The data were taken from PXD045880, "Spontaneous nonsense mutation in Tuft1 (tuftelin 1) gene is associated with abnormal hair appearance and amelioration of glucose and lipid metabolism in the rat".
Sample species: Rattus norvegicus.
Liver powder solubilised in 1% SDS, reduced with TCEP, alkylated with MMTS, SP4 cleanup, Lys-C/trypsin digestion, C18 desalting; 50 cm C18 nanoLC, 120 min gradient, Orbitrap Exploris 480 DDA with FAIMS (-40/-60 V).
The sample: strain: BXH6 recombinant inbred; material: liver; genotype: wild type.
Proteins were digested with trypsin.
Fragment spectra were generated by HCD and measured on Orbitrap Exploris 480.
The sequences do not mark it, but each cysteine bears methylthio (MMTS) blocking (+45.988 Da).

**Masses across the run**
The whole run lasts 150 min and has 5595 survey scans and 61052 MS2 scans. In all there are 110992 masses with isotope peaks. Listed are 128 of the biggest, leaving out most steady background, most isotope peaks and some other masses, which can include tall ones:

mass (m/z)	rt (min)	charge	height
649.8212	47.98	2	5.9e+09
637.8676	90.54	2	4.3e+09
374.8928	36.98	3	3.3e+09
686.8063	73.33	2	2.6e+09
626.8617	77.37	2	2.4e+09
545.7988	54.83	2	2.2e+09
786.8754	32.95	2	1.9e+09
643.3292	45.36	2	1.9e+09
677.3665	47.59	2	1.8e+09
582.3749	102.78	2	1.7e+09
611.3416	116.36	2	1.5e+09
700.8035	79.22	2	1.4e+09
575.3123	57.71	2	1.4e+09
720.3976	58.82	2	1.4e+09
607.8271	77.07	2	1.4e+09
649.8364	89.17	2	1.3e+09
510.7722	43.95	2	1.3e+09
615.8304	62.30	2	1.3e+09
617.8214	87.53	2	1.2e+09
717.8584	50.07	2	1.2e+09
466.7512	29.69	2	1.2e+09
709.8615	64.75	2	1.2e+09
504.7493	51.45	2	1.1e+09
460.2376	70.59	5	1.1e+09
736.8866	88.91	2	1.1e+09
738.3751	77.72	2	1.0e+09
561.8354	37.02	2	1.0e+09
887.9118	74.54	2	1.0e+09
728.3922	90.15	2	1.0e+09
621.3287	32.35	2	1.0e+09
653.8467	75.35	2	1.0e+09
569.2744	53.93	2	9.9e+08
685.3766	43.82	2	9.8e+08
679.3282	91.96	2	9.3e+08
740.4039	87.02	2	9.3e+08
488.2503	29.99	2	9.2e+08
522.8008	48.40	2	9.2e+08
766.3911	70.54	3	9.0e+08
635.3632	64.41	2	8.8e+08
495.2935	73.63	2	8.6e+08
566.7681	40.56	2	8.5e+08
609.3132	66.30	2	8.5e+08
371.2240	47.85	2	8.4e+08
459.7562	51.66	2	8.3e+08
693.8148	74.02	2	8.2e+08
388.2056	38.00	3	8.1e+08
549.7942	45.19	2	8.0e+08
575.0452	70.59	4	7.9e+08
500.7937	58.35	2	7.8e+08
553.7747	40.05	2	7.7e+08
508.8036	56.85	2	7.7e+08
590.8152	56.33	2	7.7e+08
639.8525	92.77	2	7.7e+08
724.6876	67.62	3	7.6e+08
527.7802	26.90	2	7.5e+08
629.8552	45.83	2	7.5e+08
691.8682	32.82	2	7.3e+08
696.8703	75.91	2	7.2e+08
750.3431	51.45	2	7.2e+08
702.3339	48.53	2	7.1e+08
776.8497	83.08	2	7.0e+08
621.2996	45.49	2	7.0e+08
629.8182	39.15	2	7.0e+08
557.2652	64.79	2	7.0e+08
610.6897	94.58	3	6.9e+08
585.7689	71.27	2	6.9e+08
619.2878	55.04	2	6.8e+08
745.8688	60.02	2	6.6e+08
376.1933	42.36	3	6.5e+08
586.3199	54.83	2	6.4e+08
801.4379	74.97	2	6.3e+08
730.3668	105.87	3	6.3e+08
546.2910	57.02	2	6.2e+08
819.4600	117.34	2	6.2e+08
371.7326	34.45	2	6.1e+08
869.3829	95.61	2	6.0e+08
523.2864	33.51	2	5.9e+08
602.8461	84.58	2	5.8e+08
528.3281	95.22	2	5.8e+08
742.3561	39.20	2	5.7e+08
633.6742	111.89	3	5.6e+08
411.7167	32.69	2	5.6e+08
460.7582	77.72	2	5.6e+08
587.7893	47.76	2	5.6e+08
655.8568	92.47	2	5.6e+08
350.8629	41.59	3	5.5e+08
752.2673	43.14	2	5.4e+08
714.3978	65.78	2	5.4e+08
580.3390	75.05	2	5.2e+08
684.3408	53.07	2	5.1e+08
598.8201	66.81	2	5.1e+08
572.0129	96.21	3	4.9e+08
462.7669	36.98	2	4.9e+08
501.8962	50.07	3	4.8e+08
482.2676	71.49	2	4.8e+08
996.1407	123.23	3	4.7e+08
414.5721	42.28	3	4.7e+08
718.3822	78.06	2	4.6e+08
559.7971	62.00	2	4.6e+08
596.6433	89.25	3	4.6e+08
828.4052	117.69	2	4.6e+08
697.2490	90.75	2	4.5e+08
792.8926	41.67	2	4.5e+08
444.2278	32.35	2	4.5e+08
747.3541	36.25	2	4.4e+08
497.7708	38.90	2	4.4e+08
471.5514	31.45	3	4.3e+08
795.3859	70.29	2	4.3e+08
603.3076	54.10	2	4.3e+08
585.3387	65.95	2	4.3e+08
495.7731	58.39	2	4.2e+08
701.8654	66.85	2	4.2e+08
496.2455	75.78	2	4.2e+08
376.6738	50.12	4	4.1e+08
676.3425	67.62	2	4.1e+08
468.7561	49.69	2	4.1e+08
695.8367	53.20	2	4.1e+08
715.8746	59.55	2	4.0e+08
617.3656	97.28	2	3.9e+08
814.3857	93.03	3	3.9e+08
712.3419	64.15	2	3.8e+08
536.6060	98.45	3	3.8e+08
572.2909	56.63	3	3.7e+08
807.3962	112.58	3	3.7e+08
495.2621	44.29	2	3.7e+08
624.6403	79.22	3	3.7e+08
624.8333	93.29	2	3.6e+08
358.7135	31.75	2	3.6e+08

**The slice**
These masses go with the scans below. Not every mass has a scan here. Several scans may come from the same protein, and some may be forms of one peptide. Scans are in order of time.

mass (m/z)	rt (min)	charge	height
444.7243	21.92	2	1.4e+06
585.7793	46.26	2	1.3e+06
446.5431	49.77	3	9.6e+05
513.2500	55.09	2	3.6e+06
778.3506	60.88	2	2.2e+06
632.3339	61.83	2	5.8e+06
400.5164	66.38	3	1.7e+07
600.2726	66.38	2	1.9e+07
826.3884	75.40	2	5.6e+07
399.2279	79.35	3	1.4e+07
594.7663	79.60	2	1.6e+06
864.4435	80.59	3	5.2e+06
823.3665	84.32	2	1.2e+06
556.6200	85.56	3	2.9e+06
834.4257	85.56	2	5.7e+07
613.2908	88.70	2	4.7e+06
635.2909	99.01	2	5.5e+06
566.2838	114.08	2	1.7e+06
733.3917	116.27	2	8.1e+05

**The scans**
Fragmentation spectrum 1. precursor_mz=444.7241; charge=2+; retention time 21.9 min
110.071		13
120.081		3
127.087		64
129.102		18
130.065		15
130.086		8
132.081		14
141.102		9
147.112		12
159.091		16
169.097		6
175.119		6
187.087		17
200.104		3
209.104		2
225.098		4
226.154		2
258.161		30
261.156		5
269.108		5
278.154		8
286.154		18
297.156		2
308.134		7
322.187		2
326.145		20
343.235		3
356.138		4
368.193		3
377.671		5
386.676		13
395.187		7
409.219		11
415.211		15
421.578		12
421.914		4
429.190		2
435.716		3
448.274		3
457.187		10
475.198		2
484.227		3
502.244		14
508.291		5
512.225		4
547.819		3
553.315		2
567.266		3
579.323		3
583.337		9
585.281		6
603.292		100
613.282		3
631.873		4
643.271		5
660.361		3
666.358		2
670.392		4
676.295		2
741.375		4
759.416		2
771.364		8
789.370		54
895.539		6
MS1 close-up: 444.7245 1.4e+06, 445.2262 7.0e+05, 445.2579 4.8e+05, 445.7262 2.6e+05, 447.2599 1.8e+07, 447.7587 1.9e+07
Call: VWTSHMK
P(correct): 0.99
Lower-ranked matches: none close
Protein: 6-phosphofructo-2-kinase/fructose-2,6-bisphosphatase 1 (Pfkfb1, P07953)
Peak annotations:
m/z 603.292: y5
m/z 789.370: y6
m/z 258.161: a2
m/z 326.145: int. TSH
m/z 286.154: b2
m/z 129.102: y1-H2O
m/z 159.091: Imm-W
m/z 415.211: y3
m/z 502.244: y4
m/z 110.071: Imm-H
m/z 386.676: y6-NH3++
m/z 147.112: y1
m/z 457.187: int. TSHM
m/z 278.154: y2
m/z 771.364: y6-H2O
m/z 130.086: y1-NH3
m/z 395.187: y6++
m/z 308.134: int. TSH-H2O
m/z 585.281: y5-H2O
m/z 269.108: int. HM
m/z 225.098: int. SH
m/z 512.225: int. WTSH
m/z 356.138: int. SHM
m/z 435.716: precursor-H2O++

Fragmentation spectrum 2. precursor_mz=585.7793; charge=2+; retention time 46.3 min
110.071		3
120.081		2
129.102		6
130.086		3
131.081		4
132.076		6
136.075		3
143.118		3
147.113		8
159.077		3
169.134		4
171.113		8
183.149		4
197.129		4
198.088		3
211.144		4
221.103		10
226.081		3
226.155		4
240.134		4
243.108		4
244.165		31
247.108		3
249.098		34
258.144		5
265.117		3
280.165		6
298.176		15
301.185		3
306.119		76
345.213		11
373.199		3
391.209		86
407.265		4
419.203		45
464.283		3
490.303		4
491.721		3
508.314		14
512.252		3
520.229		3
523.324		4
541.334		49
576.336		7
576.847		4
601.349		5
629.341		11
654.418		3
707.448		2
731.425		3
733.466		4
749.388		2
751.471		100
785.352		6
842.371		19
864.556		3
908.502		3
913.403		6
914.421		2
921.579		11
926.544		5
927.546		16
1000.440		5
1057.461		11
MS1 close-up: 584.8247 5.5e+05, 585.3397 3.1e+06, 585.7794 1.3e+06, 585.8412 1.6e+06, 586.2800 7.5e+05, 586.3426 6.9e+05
Call: LGSAGGTDFSMK
P(correct): 0.90
Lower-ranked matches: none close
Protein: Protein unc-45 homolog A (Unc45a, Q32PZ3)
Peak annotations:
m/z 842.371: y8
m/z 1057.461: y11
m/z 147.113: y1
m/z 171.113: b2
m/z 785.352: y7
m/z 129.102: y1-H2O
m/z 913.403: y9
m/z 258.144: b3
m/z 1000.440: y10
m/z 240.134: b3-H2O
m/z 491.721: y10-H2O++
m/z 143.118: a2
m/z 130.086: y1-NH3
m/z 520.229: y11-H2O++
m/z 512.252: y4
m/z 120.081: Imm-F

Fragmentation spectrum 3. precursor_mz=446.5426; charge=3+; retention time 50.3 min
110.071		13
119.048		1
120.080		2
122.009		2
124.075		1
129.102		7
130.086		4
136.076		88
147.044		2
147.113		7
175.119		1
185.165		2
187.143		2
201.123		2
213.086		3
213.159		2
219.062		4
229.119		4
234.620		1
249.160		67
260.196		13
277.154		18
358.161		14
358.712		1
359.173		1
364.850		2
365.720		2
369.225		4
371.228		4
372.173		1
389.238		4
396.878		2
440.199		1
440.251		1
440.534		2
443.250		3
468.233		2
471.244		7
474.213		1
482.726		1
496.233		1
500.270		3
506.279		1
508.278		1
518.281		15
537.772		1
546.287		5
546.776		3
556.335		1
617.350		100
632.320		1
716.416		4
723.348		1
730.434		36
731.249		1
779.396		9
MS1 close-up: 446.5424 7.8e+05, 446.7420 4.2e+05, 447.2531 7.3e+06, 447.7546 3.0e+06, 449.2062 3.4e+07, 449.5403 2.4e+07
Call: EEAQCLVEELK at M+1
P(correct): 0.90
Lower-ranked matches: CPPDYPIHPPR [0.05]
Peak annotations for the first candidate:
m/z 617.350: y5
m/z 730.434: y6
m/z 518.281: y4
m/z 358.161: int. VEE
m/z 260.196: y2
m/z 147.113: y1
m/z 471.244: int. LVEE
m/z 129.102: y1-H2O
m/z 130.086: y1-NH3
m/z 389.238: y3
m/z 371.228: y3-H2O
m/z 500.270: y4-H2O
m/z 440.534: precursor-NH3+++
m/z 365.720: y6++
m/z 372.173: int. EEL

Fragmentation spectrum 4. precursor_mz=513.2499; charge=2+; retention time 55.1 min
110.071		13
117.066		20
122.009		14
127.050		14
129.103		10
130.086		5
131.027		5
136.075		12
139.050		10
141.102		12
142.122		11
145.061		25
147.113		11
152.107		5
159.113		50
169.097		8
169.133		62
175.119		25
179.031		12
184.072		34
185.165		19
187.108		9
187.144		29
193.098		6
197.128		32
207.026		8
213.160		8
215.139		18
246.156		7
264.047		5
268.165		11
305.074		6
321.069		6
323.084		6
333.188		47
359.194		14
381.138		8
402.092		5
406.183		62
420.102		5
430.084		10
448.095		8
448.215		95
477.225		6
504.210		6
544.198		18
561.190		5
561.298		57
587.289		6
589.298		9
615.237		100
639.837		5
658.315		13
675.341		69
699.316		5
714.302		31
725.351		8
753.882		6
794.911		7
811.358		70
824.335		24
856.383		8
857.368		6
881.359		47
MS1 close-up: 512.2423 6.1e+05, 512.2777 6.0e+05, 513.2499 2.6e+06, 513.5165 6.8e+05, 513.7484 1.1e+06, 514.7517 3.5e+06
Call: LTPVAYGCR
P(correct): 0.99
Lower-ranked matches: none close
Protein: 6-phosphofructo-2-kinase/fructose-2,6-bisphosphatase 1 (Pfkfb1, P07953) (or a close relative)
Peak annotations:
m/z 615.237: y5
m/z 811.358: y7
m/z 406.183: y7++
m/z 197.128: b2-H2O
m/z 714.302: y6
m/z 187.144: a2
m/z 175.119: y1
m/z 544.198: y4
m/z 215.139: b2
m/z 136.075: Imm-Y
m/z 268.165: int. PVA
m/z 381.138: y3

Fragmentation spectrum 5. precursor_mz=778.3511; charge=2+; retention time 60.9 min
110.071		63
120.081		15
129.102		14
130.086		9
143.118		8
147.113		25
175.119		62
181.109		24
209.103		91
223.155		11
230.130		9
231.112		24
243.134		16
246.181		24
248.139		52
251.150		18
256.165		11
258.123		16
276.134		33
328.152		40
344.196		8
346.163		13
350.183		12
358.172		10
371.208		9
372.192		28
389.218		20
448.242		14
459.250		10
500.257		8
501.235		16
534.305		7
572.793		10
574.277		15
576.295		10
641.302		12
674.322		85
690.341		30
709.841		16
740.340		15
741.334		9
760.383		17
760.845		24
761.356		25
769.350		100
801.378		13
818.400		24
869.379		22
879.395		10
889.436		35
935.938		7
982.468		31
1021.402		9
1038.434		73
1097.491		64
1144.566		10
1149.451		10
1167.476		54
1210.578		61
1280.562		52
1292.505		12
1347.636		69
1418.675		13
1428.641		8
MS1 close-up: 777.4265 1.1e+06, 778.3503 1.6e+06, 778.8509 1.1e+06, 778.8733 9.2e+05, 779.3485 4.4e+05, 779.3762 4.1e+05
Call: QFLECAQNQSDVK
P(correct): 0.99
Lower-ranked matches: none close
Protein: RCG21454 (Zbed5, A6J0P3)
Peak annotations:
m/z 1038.434: y9
m/z 1167.476: y10
m/z 248.139: a2
m/z 1280.562: y11
m/z 889.436: y8
m/z 276.134: b2
m/z 690.341: y6
m/z 372.192: b3-NH3
m/z 147.113: y1
m/z 818.400: y7
m/z 246.181: y2
m/z 389.218: b3
m/z 243.134: int. LE
m/z 258.123: b2-H2O
m/z 501.235: b4-NH3
m/z 120.081: Imm-F
m/z 448.242: y4
m/z 129.102: y1-H2O
m/z 801.378: y7-NH3
m/z 1292.505: b11-H2O
m/z 576.295: y5
m/z 130.086: y1-NH3
m/z 371.208: b3-H2O
m/z 1021.402: y9-NH3

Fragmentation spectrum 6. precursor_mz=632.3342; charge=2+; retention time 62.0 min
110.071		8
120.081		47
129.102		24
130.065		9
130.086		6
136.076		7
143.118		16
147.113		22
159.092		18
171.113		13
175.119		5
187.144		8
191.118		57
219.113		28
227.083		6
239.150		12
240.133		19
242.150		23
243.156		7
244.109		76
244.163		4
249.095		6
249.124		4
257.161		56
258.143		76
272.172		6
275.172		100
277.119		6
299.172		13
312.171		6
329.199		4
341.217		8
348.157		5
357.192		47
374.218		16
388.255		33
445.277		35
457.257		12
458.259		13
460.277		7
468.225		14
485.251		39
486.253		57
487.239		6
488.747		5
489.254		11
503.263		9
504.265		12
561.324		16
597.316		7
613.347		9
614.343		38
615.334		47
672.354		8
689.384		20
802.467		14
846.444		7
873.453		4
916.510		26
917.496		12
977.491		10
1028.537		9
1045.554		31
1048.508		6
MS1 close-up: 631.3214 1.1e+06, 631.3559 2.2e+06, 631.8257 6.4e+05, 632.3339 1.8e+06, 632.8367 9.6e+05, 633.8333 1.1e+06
Call: AFENLQTAIEK
P(correct): 0.99
Lower-ranked matches: none close
Protein: Protein associated with LIN7 2, MAGUK p55 family member (Pals2, B5DFE0)
Peak annotations:
m/z 258.143: y2-H2O
m/z 191.118: a2
m/z 120.081: Imm-F
m/z 1045.554: y9
m/z 219.113: b2
m/z 916.510: y8
m/z 129.102: y1-H2O
m/z 147.113: y1
m/z 689.384: y6
m/z 561.324: y5
m/z 802.467: y7
m/z 672.354: y6-NH3
m/z 460.277: y4
m/z 130.086: y1-NH3
m/z 348.157: b3

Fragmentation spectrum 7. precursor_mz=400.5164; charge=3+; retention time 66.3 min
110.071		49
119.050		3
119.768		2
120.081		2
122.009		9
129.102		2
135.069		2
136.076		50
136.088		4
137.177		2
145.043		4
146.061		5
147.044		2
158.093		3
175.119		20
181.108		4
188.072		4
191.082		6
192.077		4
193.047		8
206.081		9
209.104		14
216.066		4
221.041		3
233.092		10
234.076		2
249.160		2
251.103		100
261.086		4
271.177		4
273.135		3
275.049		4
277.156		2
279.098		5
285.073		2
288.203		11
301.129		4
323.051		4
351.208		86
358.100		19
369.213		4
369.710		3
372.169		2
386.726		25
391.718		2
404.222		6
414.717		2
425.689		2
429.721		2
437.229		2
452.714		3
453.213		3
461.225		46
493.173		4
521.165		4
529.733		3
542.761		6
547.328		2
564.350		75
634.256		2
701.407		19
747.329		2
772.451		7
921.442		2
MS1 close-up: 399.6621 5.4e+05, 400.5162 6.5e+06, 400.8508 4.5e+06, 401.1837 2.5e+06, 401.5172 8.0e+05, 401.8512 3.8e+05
Call: DYCAHYLIR
P(correct): 0.99
Lower-ranked matches: none close
Protein: NADH dehydrogenase [ubiquinone] 1 beta subcomplex subunit 7 (Ndufb7, D3ZLT1)
Peak annotations:
m/z 251.103: a2
m/z 351.208: y5++
m/z 564.350: y4
m/z 136.076: Imm-Y
m/z 110.071: Imm-H
m/z 461.225: y7++
m/z 386.726: y6++
m/z 175.119: y1
m/z 701.407: y5
m/z 358.100: int. CAH
m/z 209.104: int. AH
m/z 288.203: y2
m/z 193.047: int. CA-CO
m/z 772.451: y6
m/z 542.761: y8++
m/z 279.098: b2
m/z 181.108: int. AH-CO
m/z 261.086: b2-H2O
m/z 521.165: int. YCAH
m/z 271.177: y2-NH3
m/z 301.129: int. HY
m/z 453.213: y7-NH3++ iso1
m/z 452.714: y7-NH3++
m/z 221.041: int. CA
m/z 158.093: y1-NH3
m/z 273.135: int. HY-CO
m/z 372.169: int. AHY
m/z 921.442: y7
m/z 277.156: int. YL
m/z 547.328: y4-NH3
m/z 249.160: int. YL-CO

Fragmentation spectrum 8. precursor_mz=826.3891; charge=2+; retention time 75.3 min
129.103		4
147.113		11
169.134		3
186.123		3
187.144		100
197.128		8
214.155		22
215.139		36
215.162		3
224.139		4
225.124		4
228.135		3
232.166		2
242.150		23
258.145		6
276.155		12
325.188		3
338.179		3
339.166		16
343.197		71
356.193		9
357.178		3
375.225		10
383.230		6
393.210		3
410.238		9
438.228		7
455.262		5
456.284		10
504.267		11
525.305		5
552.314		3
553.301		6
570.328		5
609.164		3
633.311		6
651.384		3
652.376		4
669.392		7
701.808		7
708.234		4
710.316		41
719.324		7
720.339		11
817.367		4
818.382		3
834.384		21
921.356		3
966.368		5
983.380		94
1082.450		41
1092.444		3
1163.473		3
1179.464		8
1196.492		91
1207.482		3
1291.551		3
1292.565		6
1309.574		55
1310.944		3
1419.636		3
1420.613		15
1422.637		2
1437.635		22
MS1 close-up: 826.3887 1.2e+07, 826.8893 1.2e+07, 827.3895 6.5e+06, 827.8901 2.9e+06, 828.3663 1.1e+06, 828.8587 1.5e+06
Call: TIQLNVCNSEEVEK
P(correct): 0.99
Lower-ranked matches: none close
Protein: D-beta-hydroxybutyrate dehydrogenase, mitochondrial (Bdh1, P29147)
Peak annotations:
m/z 187.144: a2
m/z 983.380: y8
m/z 1196.492: y10
m/z 343.197: b3
m/z 1309.574: y11
m/z 1082.450: y9
m/z 710.316: y12-H2O++
m/z 215.139: b2
m/z 242.150: int. IQ
m/z 214.155: int. IQ-CO
m/z 1437.635: y12
m/z 834.384: y7
m/z 1420.613: y12-NH3
m/z 276.155: y2
m/z 720.339: y6
m/z 147.113: y1
m/z 504.267: y4
m/z 375.225: y3
m/z 456.284: b4
m/z 356.193: int. QLN
m/z 197.128: b2-H2O
m/z 1179.464: y10-NH3
m/z 669.392: b6
m/z 719.324: y12++
m/z 553.301: b5-NH3
m/z 633.311: y5
m/z 258.145: y2-H2O
m/z 455.262: int. QLNV
m/z 570.328: b5
m/z 129.103: y1-H2O
m/z 325.188: b3-H2O
m/z 552.314: b5-H2O
m/z 1419.636: y12-H2O
m/z 651.384: b6-H2O
m/z 228.135: int. LN
m/z 818.382: b7

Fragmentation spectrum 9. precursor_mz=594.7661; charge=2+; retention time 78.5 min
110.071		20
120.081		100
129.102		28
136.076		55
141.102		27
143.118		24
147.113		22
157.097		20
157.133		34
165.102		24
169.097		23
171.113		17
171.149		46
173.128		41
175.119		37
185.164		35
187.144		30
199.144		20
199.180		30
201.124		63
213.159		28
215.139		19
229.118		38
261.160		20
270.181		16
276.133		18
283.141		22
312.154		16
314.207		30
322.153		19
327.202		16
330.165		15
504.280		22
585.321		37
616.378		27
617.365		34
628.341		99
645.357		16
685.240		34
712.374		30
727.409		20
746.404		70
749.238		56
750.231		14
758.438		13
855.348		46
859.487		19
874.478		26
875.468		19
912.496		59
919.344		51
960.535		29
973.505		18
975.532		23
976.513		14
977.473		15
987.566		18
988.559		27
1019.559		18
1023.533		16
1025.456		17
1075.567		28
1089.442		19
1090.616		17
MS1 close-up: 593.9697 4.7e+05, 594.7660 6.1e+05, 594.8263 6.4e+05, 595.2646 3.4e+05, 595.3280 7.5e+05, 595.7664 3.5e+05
Call: VGLGICYDM[Oxidation]R
P(correct): 0.99
Lower-ranked matches: none close
Protein: Omega-amidase NIT2 (Nit2, Q497B0)
Peak annotations:
m/z 749.238: y5
m/z 136.076: Imm-Y
m/z 919.344: y7
m/z 855.348: y7-CH4SO
m/z 175.119: y1
m/z 685.240: y5-CH4SO
m/z 129.102: a2
m/z 157.097: b2
m/z 322.153: y2
m/z 1089.442: y9
m/z 1025.456: y9-CH4SO
m/z 327.202: b4
m/z 270.181: b3

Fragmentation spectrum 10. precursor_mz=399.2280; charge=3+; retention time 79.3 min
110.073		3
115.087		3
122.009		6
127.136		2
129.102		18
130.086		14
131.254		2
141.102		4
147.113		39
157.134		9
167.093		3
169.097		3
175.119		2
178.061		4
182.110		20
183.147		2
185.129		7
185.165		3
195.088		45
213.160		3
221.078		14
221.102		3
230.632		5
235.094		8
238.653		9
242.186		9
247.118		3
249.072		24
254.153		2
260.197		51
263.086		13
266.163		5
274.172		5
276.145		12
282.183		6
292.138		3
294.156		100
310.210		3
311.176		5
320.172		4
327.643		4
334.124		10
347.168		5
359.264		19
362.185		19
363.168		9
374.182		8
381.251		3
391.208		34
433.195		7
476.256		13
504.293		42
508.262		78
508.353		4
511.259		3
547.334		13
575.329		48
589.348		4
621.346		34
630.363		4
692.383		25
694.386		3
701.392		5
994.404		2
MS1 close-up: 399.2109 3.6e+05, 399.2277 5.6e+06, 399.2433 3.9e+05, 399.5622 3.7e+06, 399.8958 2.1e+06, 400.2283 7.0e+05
Call: GHVPLALCVLK
P(correct): 0.99
Lower-ranked matches: none close
Protein: Acyl-CoA synthetase short-chain family member 3, mitochondrial (Acss3, A0A0G2K047)
Peak annotations:
m/z 294.156: b3
m/z 508.262: y4
m/z 260.197: y2
m/z 575.329: b6
m/z 195.088: b2
m/z 504.293: b5
m/z 147.113: y1
m/z 391.208: b4
m/z 621.346: y5
m/z 692.383: y6
m/z 249.072: int. CV
m/z 359.264: y3
m/z 129.102: y1-H2O
m/z 221.078: int. CV-CO
m/z 130.086: y1-NH3
m/z 263.086: int. LC
m/z 547.334: a6
m/z 276.145: b3-H2O
m/z 334.124: int. ALC
m/z 157.134: int. LA-CO
m/z 242.186: y2-H2O
m/z 235.094: int. LC-CO
m/z 433.195: int. ALCV
m/z 185.129: int. LA
m/z 282.183: int. PLA
m/z 266.163: a3
m/z 311.176: y5++
m/z 310.210: int. VPL
m/z 185.165: int. VL-CO
m/z 167.093: a2
m/z 381.251: int. VPLA
m/z 213.160: int. VL
m/z 110.073: Imm-H

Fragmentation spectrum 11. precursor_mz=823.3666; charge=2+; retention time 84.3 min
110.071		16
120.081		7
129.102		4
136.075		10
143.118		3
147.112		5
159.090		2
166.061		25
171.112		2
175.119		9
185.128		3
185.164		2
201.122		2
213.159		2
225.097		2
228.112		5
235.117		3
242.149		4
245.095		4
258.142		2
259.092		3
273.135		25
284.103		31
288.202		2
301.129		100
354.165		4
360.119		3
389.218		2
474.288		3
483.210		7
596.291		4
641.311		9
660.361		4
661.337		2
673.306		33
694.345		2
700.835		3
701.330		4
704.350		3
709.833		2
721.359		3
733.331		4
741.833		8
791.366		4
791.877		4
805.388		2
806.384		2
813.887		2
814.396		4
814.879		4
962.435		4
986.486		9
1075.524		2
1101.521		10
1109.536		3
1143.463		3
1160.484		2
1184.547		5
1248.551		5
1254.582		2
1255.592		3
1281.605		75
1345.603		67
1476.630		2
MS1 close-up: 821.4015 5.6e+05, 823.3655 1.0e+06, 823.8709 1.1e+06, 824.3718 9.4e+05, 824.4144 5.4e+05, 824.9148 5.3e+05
Call: YHPM[Oxidation]DYYWWLR
P(correct): 0.99
Lower-ranked matches: none close
Protein: D-beta-hydroxybutyrate dehydrogenase, mitochondrial (Bdh1, P29147)
Peak annotations:
m/z 301.129: b2
m/z 1281.605: y9-CH4SO
m/z 1345.603: y9
m/z 673.306: y9++
m/z 273.135: a2
m/z 110.071: Imm-H
m/z 136.075: Imm-Y
m/z 1101.521: y7
m/z 986.486: y6
m/z 175.119: y1
m/z 741.833: y10++
m/z 1248.551: y8
m/z 1184.547: y8-CH4SO
m/z 660.361: y4
m/z 791.366: precursor-CH4SO++
m/z 245.095: int. PM[Oxidation]
m/z 360.119: int. PM[Oxidation]D
m/z 235.117: int. HP
m/z 159.090: Imm-W
m/z 288.202: y2
m/z 709.833: y10-CH4SO++

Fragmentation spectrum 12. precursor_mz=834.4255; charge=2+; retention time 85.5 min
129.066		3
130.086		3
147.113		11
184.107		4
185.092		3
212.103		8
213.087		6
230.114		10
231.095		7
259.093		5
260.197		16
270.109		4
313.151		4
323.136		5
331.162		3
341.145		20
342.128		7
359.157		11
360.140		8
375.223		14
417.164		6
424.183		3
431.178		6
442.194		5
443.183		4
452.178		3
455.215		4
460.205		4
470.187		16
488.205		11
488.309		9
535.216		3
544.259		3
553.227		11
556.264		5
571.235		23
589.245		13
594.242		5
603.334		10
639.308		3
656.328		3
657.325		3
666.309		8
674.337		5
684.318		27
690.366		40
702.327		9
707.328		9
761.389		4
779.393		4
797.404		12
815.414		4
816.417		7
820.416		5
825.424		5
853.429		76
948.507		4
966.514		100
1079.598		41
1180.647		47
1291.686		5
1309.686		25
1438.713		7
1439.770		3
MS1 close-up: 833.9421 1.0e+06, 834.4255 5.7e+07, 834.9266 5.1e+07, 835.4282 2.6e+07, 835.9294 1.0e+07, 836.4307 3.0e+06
Call: AGTEETILYSDIDLK
P(correct): 0.99
Lower-ranked matches: none close
Protein: Omega-amidase NIT2 (Nit2, Q497B0)
Peak annotations:
m/z 966.514: y8
m/z 853.429: y7
m/z 1180.647: y10
m/z 1079.598: y9
m/z 690.366: y6
m/z 684.318: b7-H2O
m/z 1309.686: y11
m/z 571.235: b6-H2O
m/z 341.145: b4-H2O
m/z 260.197: y2
m/z 470.187: b5-H2O
m/z 375.223: y3
m/z 589.245: b6
m/z 797.404: b8-H2O
m/z 147.113: y1
m/z 359.157: b4
m/z 230.114: b3
m/z 603.334: y5
m/z 488.309: y4
m/z 702.327: b7
m/z 212.103: b3-H2O
m/z 360.140: int. TEE
m/z 342.128: int. TEE-H2O
m/z 231.095: int. TE
m/z 213.087: int. TE-H2O
m/z 417.164: int. GTEE
m/z 431.178: int. SDID
m/z 1291.686: y11-H2O
m/z 674.337: a7
m/z 825.424: precursor-H2O++
m/z 259.093: int. EE
m/z 761.389: y13-H2O++
m/z 948.507: y8-H2O
m/z 815.414: b8
m/z 331.162: a4
m/z 130.086: y1-NH3
m/z 129.066: b2

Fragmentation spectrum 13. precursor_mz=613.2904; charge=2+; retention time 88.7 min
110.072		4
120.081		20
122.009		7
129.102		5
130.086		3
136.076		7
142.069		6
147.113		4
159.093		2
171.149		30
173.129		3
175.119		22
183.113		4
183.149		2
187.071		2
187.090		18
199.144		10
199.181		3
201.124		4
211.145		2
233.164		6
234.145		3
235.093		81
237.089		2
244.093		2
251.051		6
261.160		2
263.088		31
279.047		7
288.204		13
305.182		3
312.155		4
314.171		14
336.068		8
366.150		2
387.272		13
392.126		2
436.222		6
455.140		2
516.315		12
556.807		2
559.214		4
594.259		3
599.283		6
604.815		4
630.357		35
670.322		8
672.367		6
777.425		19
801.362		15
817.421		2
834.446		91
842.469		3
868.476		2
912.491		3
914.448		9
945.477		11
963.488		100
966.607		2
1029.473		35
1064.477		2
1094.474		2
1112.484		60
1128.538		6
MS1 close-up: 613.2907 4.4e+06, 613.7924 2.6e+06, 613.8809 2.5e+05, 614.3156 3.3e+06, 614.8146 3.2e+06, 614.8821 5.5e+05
Call: LCEGFNEVLR
P(correct): 0.99
Lower-ranked matches: none close
Protein: RCG21454 (Zbed5, A6J0P3)
Peak annotations:
m/z 963.488: y8
m/z 834.446: y7
m/z 235.093: a2
m/z 1112.484: y9
m/z 630.357: y5
m/z 263.088: b2
m/z 175.119: y1
m/z 120.081: Imm-F
m/z 777.425: y6
m/z 387.272: y3
m/z 288.204: y2
m/z 516.315: y4
m/z 945.477: y8-H2O
m/z 336.068: int. CEG
m/z 279.047: int. CE
m/z 251.051: int. CE-CO
m/z 244.093: int. NE
m/z 392.126: b3
m/z 817.421: y7-NH3
m/z 187.071: int. EG
m/z 1094.474: y9-H2O

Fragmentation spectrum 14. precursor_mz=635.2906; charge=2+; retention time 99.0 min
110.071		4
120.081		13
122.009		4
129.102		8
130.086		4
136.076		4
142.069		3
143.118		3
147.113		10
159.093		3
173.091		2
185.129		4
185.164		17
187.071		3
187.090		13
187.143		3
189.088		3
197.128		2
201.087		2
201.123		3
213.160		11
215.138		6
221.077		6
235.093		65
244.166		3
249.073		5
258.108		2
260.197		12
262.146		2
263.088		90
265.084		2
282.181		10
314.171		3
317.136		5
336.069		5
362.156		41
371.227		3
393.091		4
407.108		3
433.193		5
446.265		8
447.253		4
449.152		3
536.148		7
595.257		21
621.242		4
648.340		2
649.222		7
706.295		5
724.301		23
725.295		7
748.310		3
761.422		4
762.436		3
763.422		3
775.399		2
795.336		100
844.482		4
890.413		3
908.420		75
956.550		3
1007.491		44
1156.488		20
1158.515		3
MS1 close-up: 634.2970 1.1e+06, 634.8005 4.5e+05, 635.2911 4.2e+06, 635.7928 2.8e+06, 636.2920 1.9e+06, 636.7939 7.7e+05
Call: LCVIAECGELK
P(correct): 0.99
Lower-ranked matches: none close
Protein: Peptidyl-prolyl cis-trans isomerase D (Ppid, Q6DGG0)
Peak annotations:
m/z 795.336: y7
m/z 263.088: b2
m/z 908.420: y8
m/z 235.093: a2
m/z 1007.491: y9
m/z 362.156: b3
m/z 724.301: y6
m/z 595.257: y5
m/z 1156.488: y10
m/z 185.164: int. VI-CO
m/z 260.197: y2
m/z 213.160: int. VI
m/z 147.113: y1
m/z 446.265: y4
m/z 129.102: y1-H2O
m/z 221.077: int. CV-CO
m/z 336.069: int. ECG
m/z 249.073: int. CV
m/z 706.295: y6-H2O
m/z 433.193: int. CVIA
m/z 130.086: y1-NH3
m/z 185.129: int. IA
m/z 449.152: int. CGEL
m/z 314.171: int. IAE
m/z 407.108: int. AECG
m/z 187.071: int. GE
m/z 371.227: y3-H2O
m/z 890.413: y8-H2O
m/z 201.087: int. AE
m/z 173.091: int. AE-CO

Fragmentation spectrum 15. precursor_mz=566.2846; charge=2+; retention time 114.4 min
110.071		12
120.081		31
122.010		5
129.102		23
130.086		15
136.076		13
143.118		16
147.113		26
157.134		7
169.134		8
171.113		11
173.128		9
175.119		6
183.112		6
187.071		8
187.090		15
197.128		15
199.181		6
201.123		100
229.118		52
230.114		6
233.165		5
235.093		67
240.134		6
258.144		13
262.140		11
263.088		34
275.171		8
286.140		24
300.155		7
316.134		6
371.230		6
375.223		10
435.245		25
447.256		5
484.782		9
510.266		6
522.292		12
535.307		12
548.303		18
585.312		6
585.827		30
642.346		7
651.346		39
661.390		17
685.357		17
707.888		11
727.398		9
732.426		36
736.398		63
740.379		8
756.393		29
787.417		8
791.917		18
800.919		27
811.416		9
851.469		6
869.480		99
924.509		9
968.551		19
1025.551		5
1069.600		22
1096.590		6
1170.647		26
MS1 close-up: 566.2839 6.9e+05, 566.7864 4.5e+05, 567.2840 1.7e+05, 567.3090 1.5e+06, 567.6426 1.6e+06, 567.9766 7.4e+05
Call: CLLAYFLDK
P(correct): 0.99
Lower-ranked matches: none close
Protein: 6-phosphofructo-2-kinase/fructose-2,6-bisphosphatase 1 (Pfkfb1, P07953) (or a close relative)
Peak annotations:
m/z 869.480: y7
m/z 235.093: a2
m/z 263.088: b2
m/z 120.081: Imm-F
m/z 756.393: y6
m/z 147.113: y1
m/z 435.245: y7++
m/z 129.102: y1-H2O
m/z 685.357: y5
m/z 130.086: y1-NH3
m/z 136.076: Imm-Y
m/z 522.292: y4
m/z 262.140: y2
m/z 375.223: y3
m/z 851.469: y7-H2O
m/z 122.010: a1

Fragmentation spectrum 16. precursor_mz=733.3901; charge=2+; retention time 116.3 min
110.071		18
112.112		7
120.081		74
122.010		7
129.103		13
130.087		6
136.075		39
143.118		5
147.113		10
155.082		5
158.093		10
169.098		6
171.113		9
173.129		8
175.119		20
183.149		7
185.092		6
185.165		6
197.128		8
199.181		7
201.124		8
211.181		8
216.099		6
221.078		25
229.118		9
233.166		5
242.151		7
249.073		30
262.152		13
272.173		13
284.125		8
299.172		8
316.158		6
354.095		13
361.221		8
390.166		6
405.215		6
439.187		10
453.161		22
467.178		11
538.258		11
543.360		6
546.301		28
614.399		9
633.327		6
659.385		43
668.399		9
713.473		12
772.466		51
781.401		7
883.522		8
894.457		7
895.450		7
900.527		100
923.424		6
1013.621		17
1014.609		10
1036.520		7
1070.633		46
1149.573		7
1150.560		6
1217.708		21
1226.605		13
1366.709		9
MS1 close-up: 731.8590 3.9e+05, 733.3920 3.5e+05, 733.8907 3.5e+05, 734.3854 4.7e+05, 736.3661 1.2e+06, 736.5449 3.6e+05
Call: VCFGIQLLNAVSR
P(correct): 0.99
Lower-ranked matches: none close
Protein: Monoglyceride lipase (Mgll, Q8R431)
Peak annotations:
m/z 900.527: y8
m/z 120.081: Imm-F
m/z 772.466: y7
m/z 1070.633: y10
m/z 659.385: y6
m/z 249.073: b2
m/z 546.301: y5
m/z 221.078: a2
m/z 453.161: b4
m/z 1217.708: y11
m/z 175.119: y1
m/z 1013.621: y9
m/z 354.095: int. CFG
m/z 262.152: y2
m/z 467.178: int. CFGI
m/z 158.093: y1-NH3
m/z 171.113: int. GI
m/z 1366.709: y12
m/z 299.172: int. GIQ
m/z 361.221: y3
m/z 242.151: int. IQ
m/z 143.118: int. GI-CO

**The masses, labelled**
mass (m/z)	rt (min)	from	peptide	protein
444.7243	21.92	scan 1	VWTSHMK	Pfkfb1
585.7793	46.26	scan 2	LGSAGGTDFSMK	Unc45a
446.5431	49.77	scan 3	EEAQCLVEELK at M+1	-
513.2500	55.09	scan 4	LTPVAYGCR	Pfkfb1 (or a close relative)
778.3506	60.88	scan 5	QFLECAQNQSDVK	Zbed5
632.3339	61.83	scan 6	AFENLQTAIEK	Pals2
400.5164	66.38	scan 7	DYCAHYLIR	Ndufb7
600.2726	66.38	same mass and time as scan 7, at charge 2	DYCAHYLIR	Ndufb7
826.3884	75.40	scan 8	TIQLNVCNSEEVEK	Bdh1
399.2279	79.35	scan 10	GHVPLALCVLK	Acss3
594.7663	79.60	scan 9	VGLGICYDM[Oxidation]R	Nit2
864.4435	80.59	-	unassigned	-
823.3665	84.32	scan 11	YHPM[Oxidation]DYYWWLR	Bdh1
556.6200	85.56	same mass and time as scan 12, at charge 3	AGTEETILYSDIDLK	Nit2
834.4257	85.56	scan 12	AGTEETILYSDIDLK	Nit2
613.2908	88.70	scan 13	LCEGFNEVLR	Zbed5
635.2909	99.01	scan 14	LCVIAECGELK	Ppid
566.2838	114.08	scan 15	CLLAYFLDK	Pfkfb1 (or a close relative)
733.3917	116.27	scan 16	VCFGIQLLNAVSR	Mgll

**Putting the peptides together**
- Scans 1, 4 and 15: 3 peptides of 6-phosphofructo-2-kinase/fructose-2,6-bisphosphatase 1 (Pfkfb1, P07953). These scans cover residues 301-307, 399-407 and 425-433 of its 471 residues. 2 of the peptides could also come from a close relative.
- Scans 5 and 13: 2 peptides of RCG21454 (Zbed5, A6J0P3). These scans cover residues 123-145 of its 757 residues.
- Scans 8 and 11: 2 peptides of D-beta-hydroxybutyrate dehydrogenase, mitochondrial (Bdh1, P29147). These scans cover residues 109-122 and 315-325 of its 343 residues.
- Scans 9 and 12: 2 peptides of Omega-amidase NIT2 (Nit2, Q497B0). These scans cover residues 148-157 and 235-249 of its 276 residues.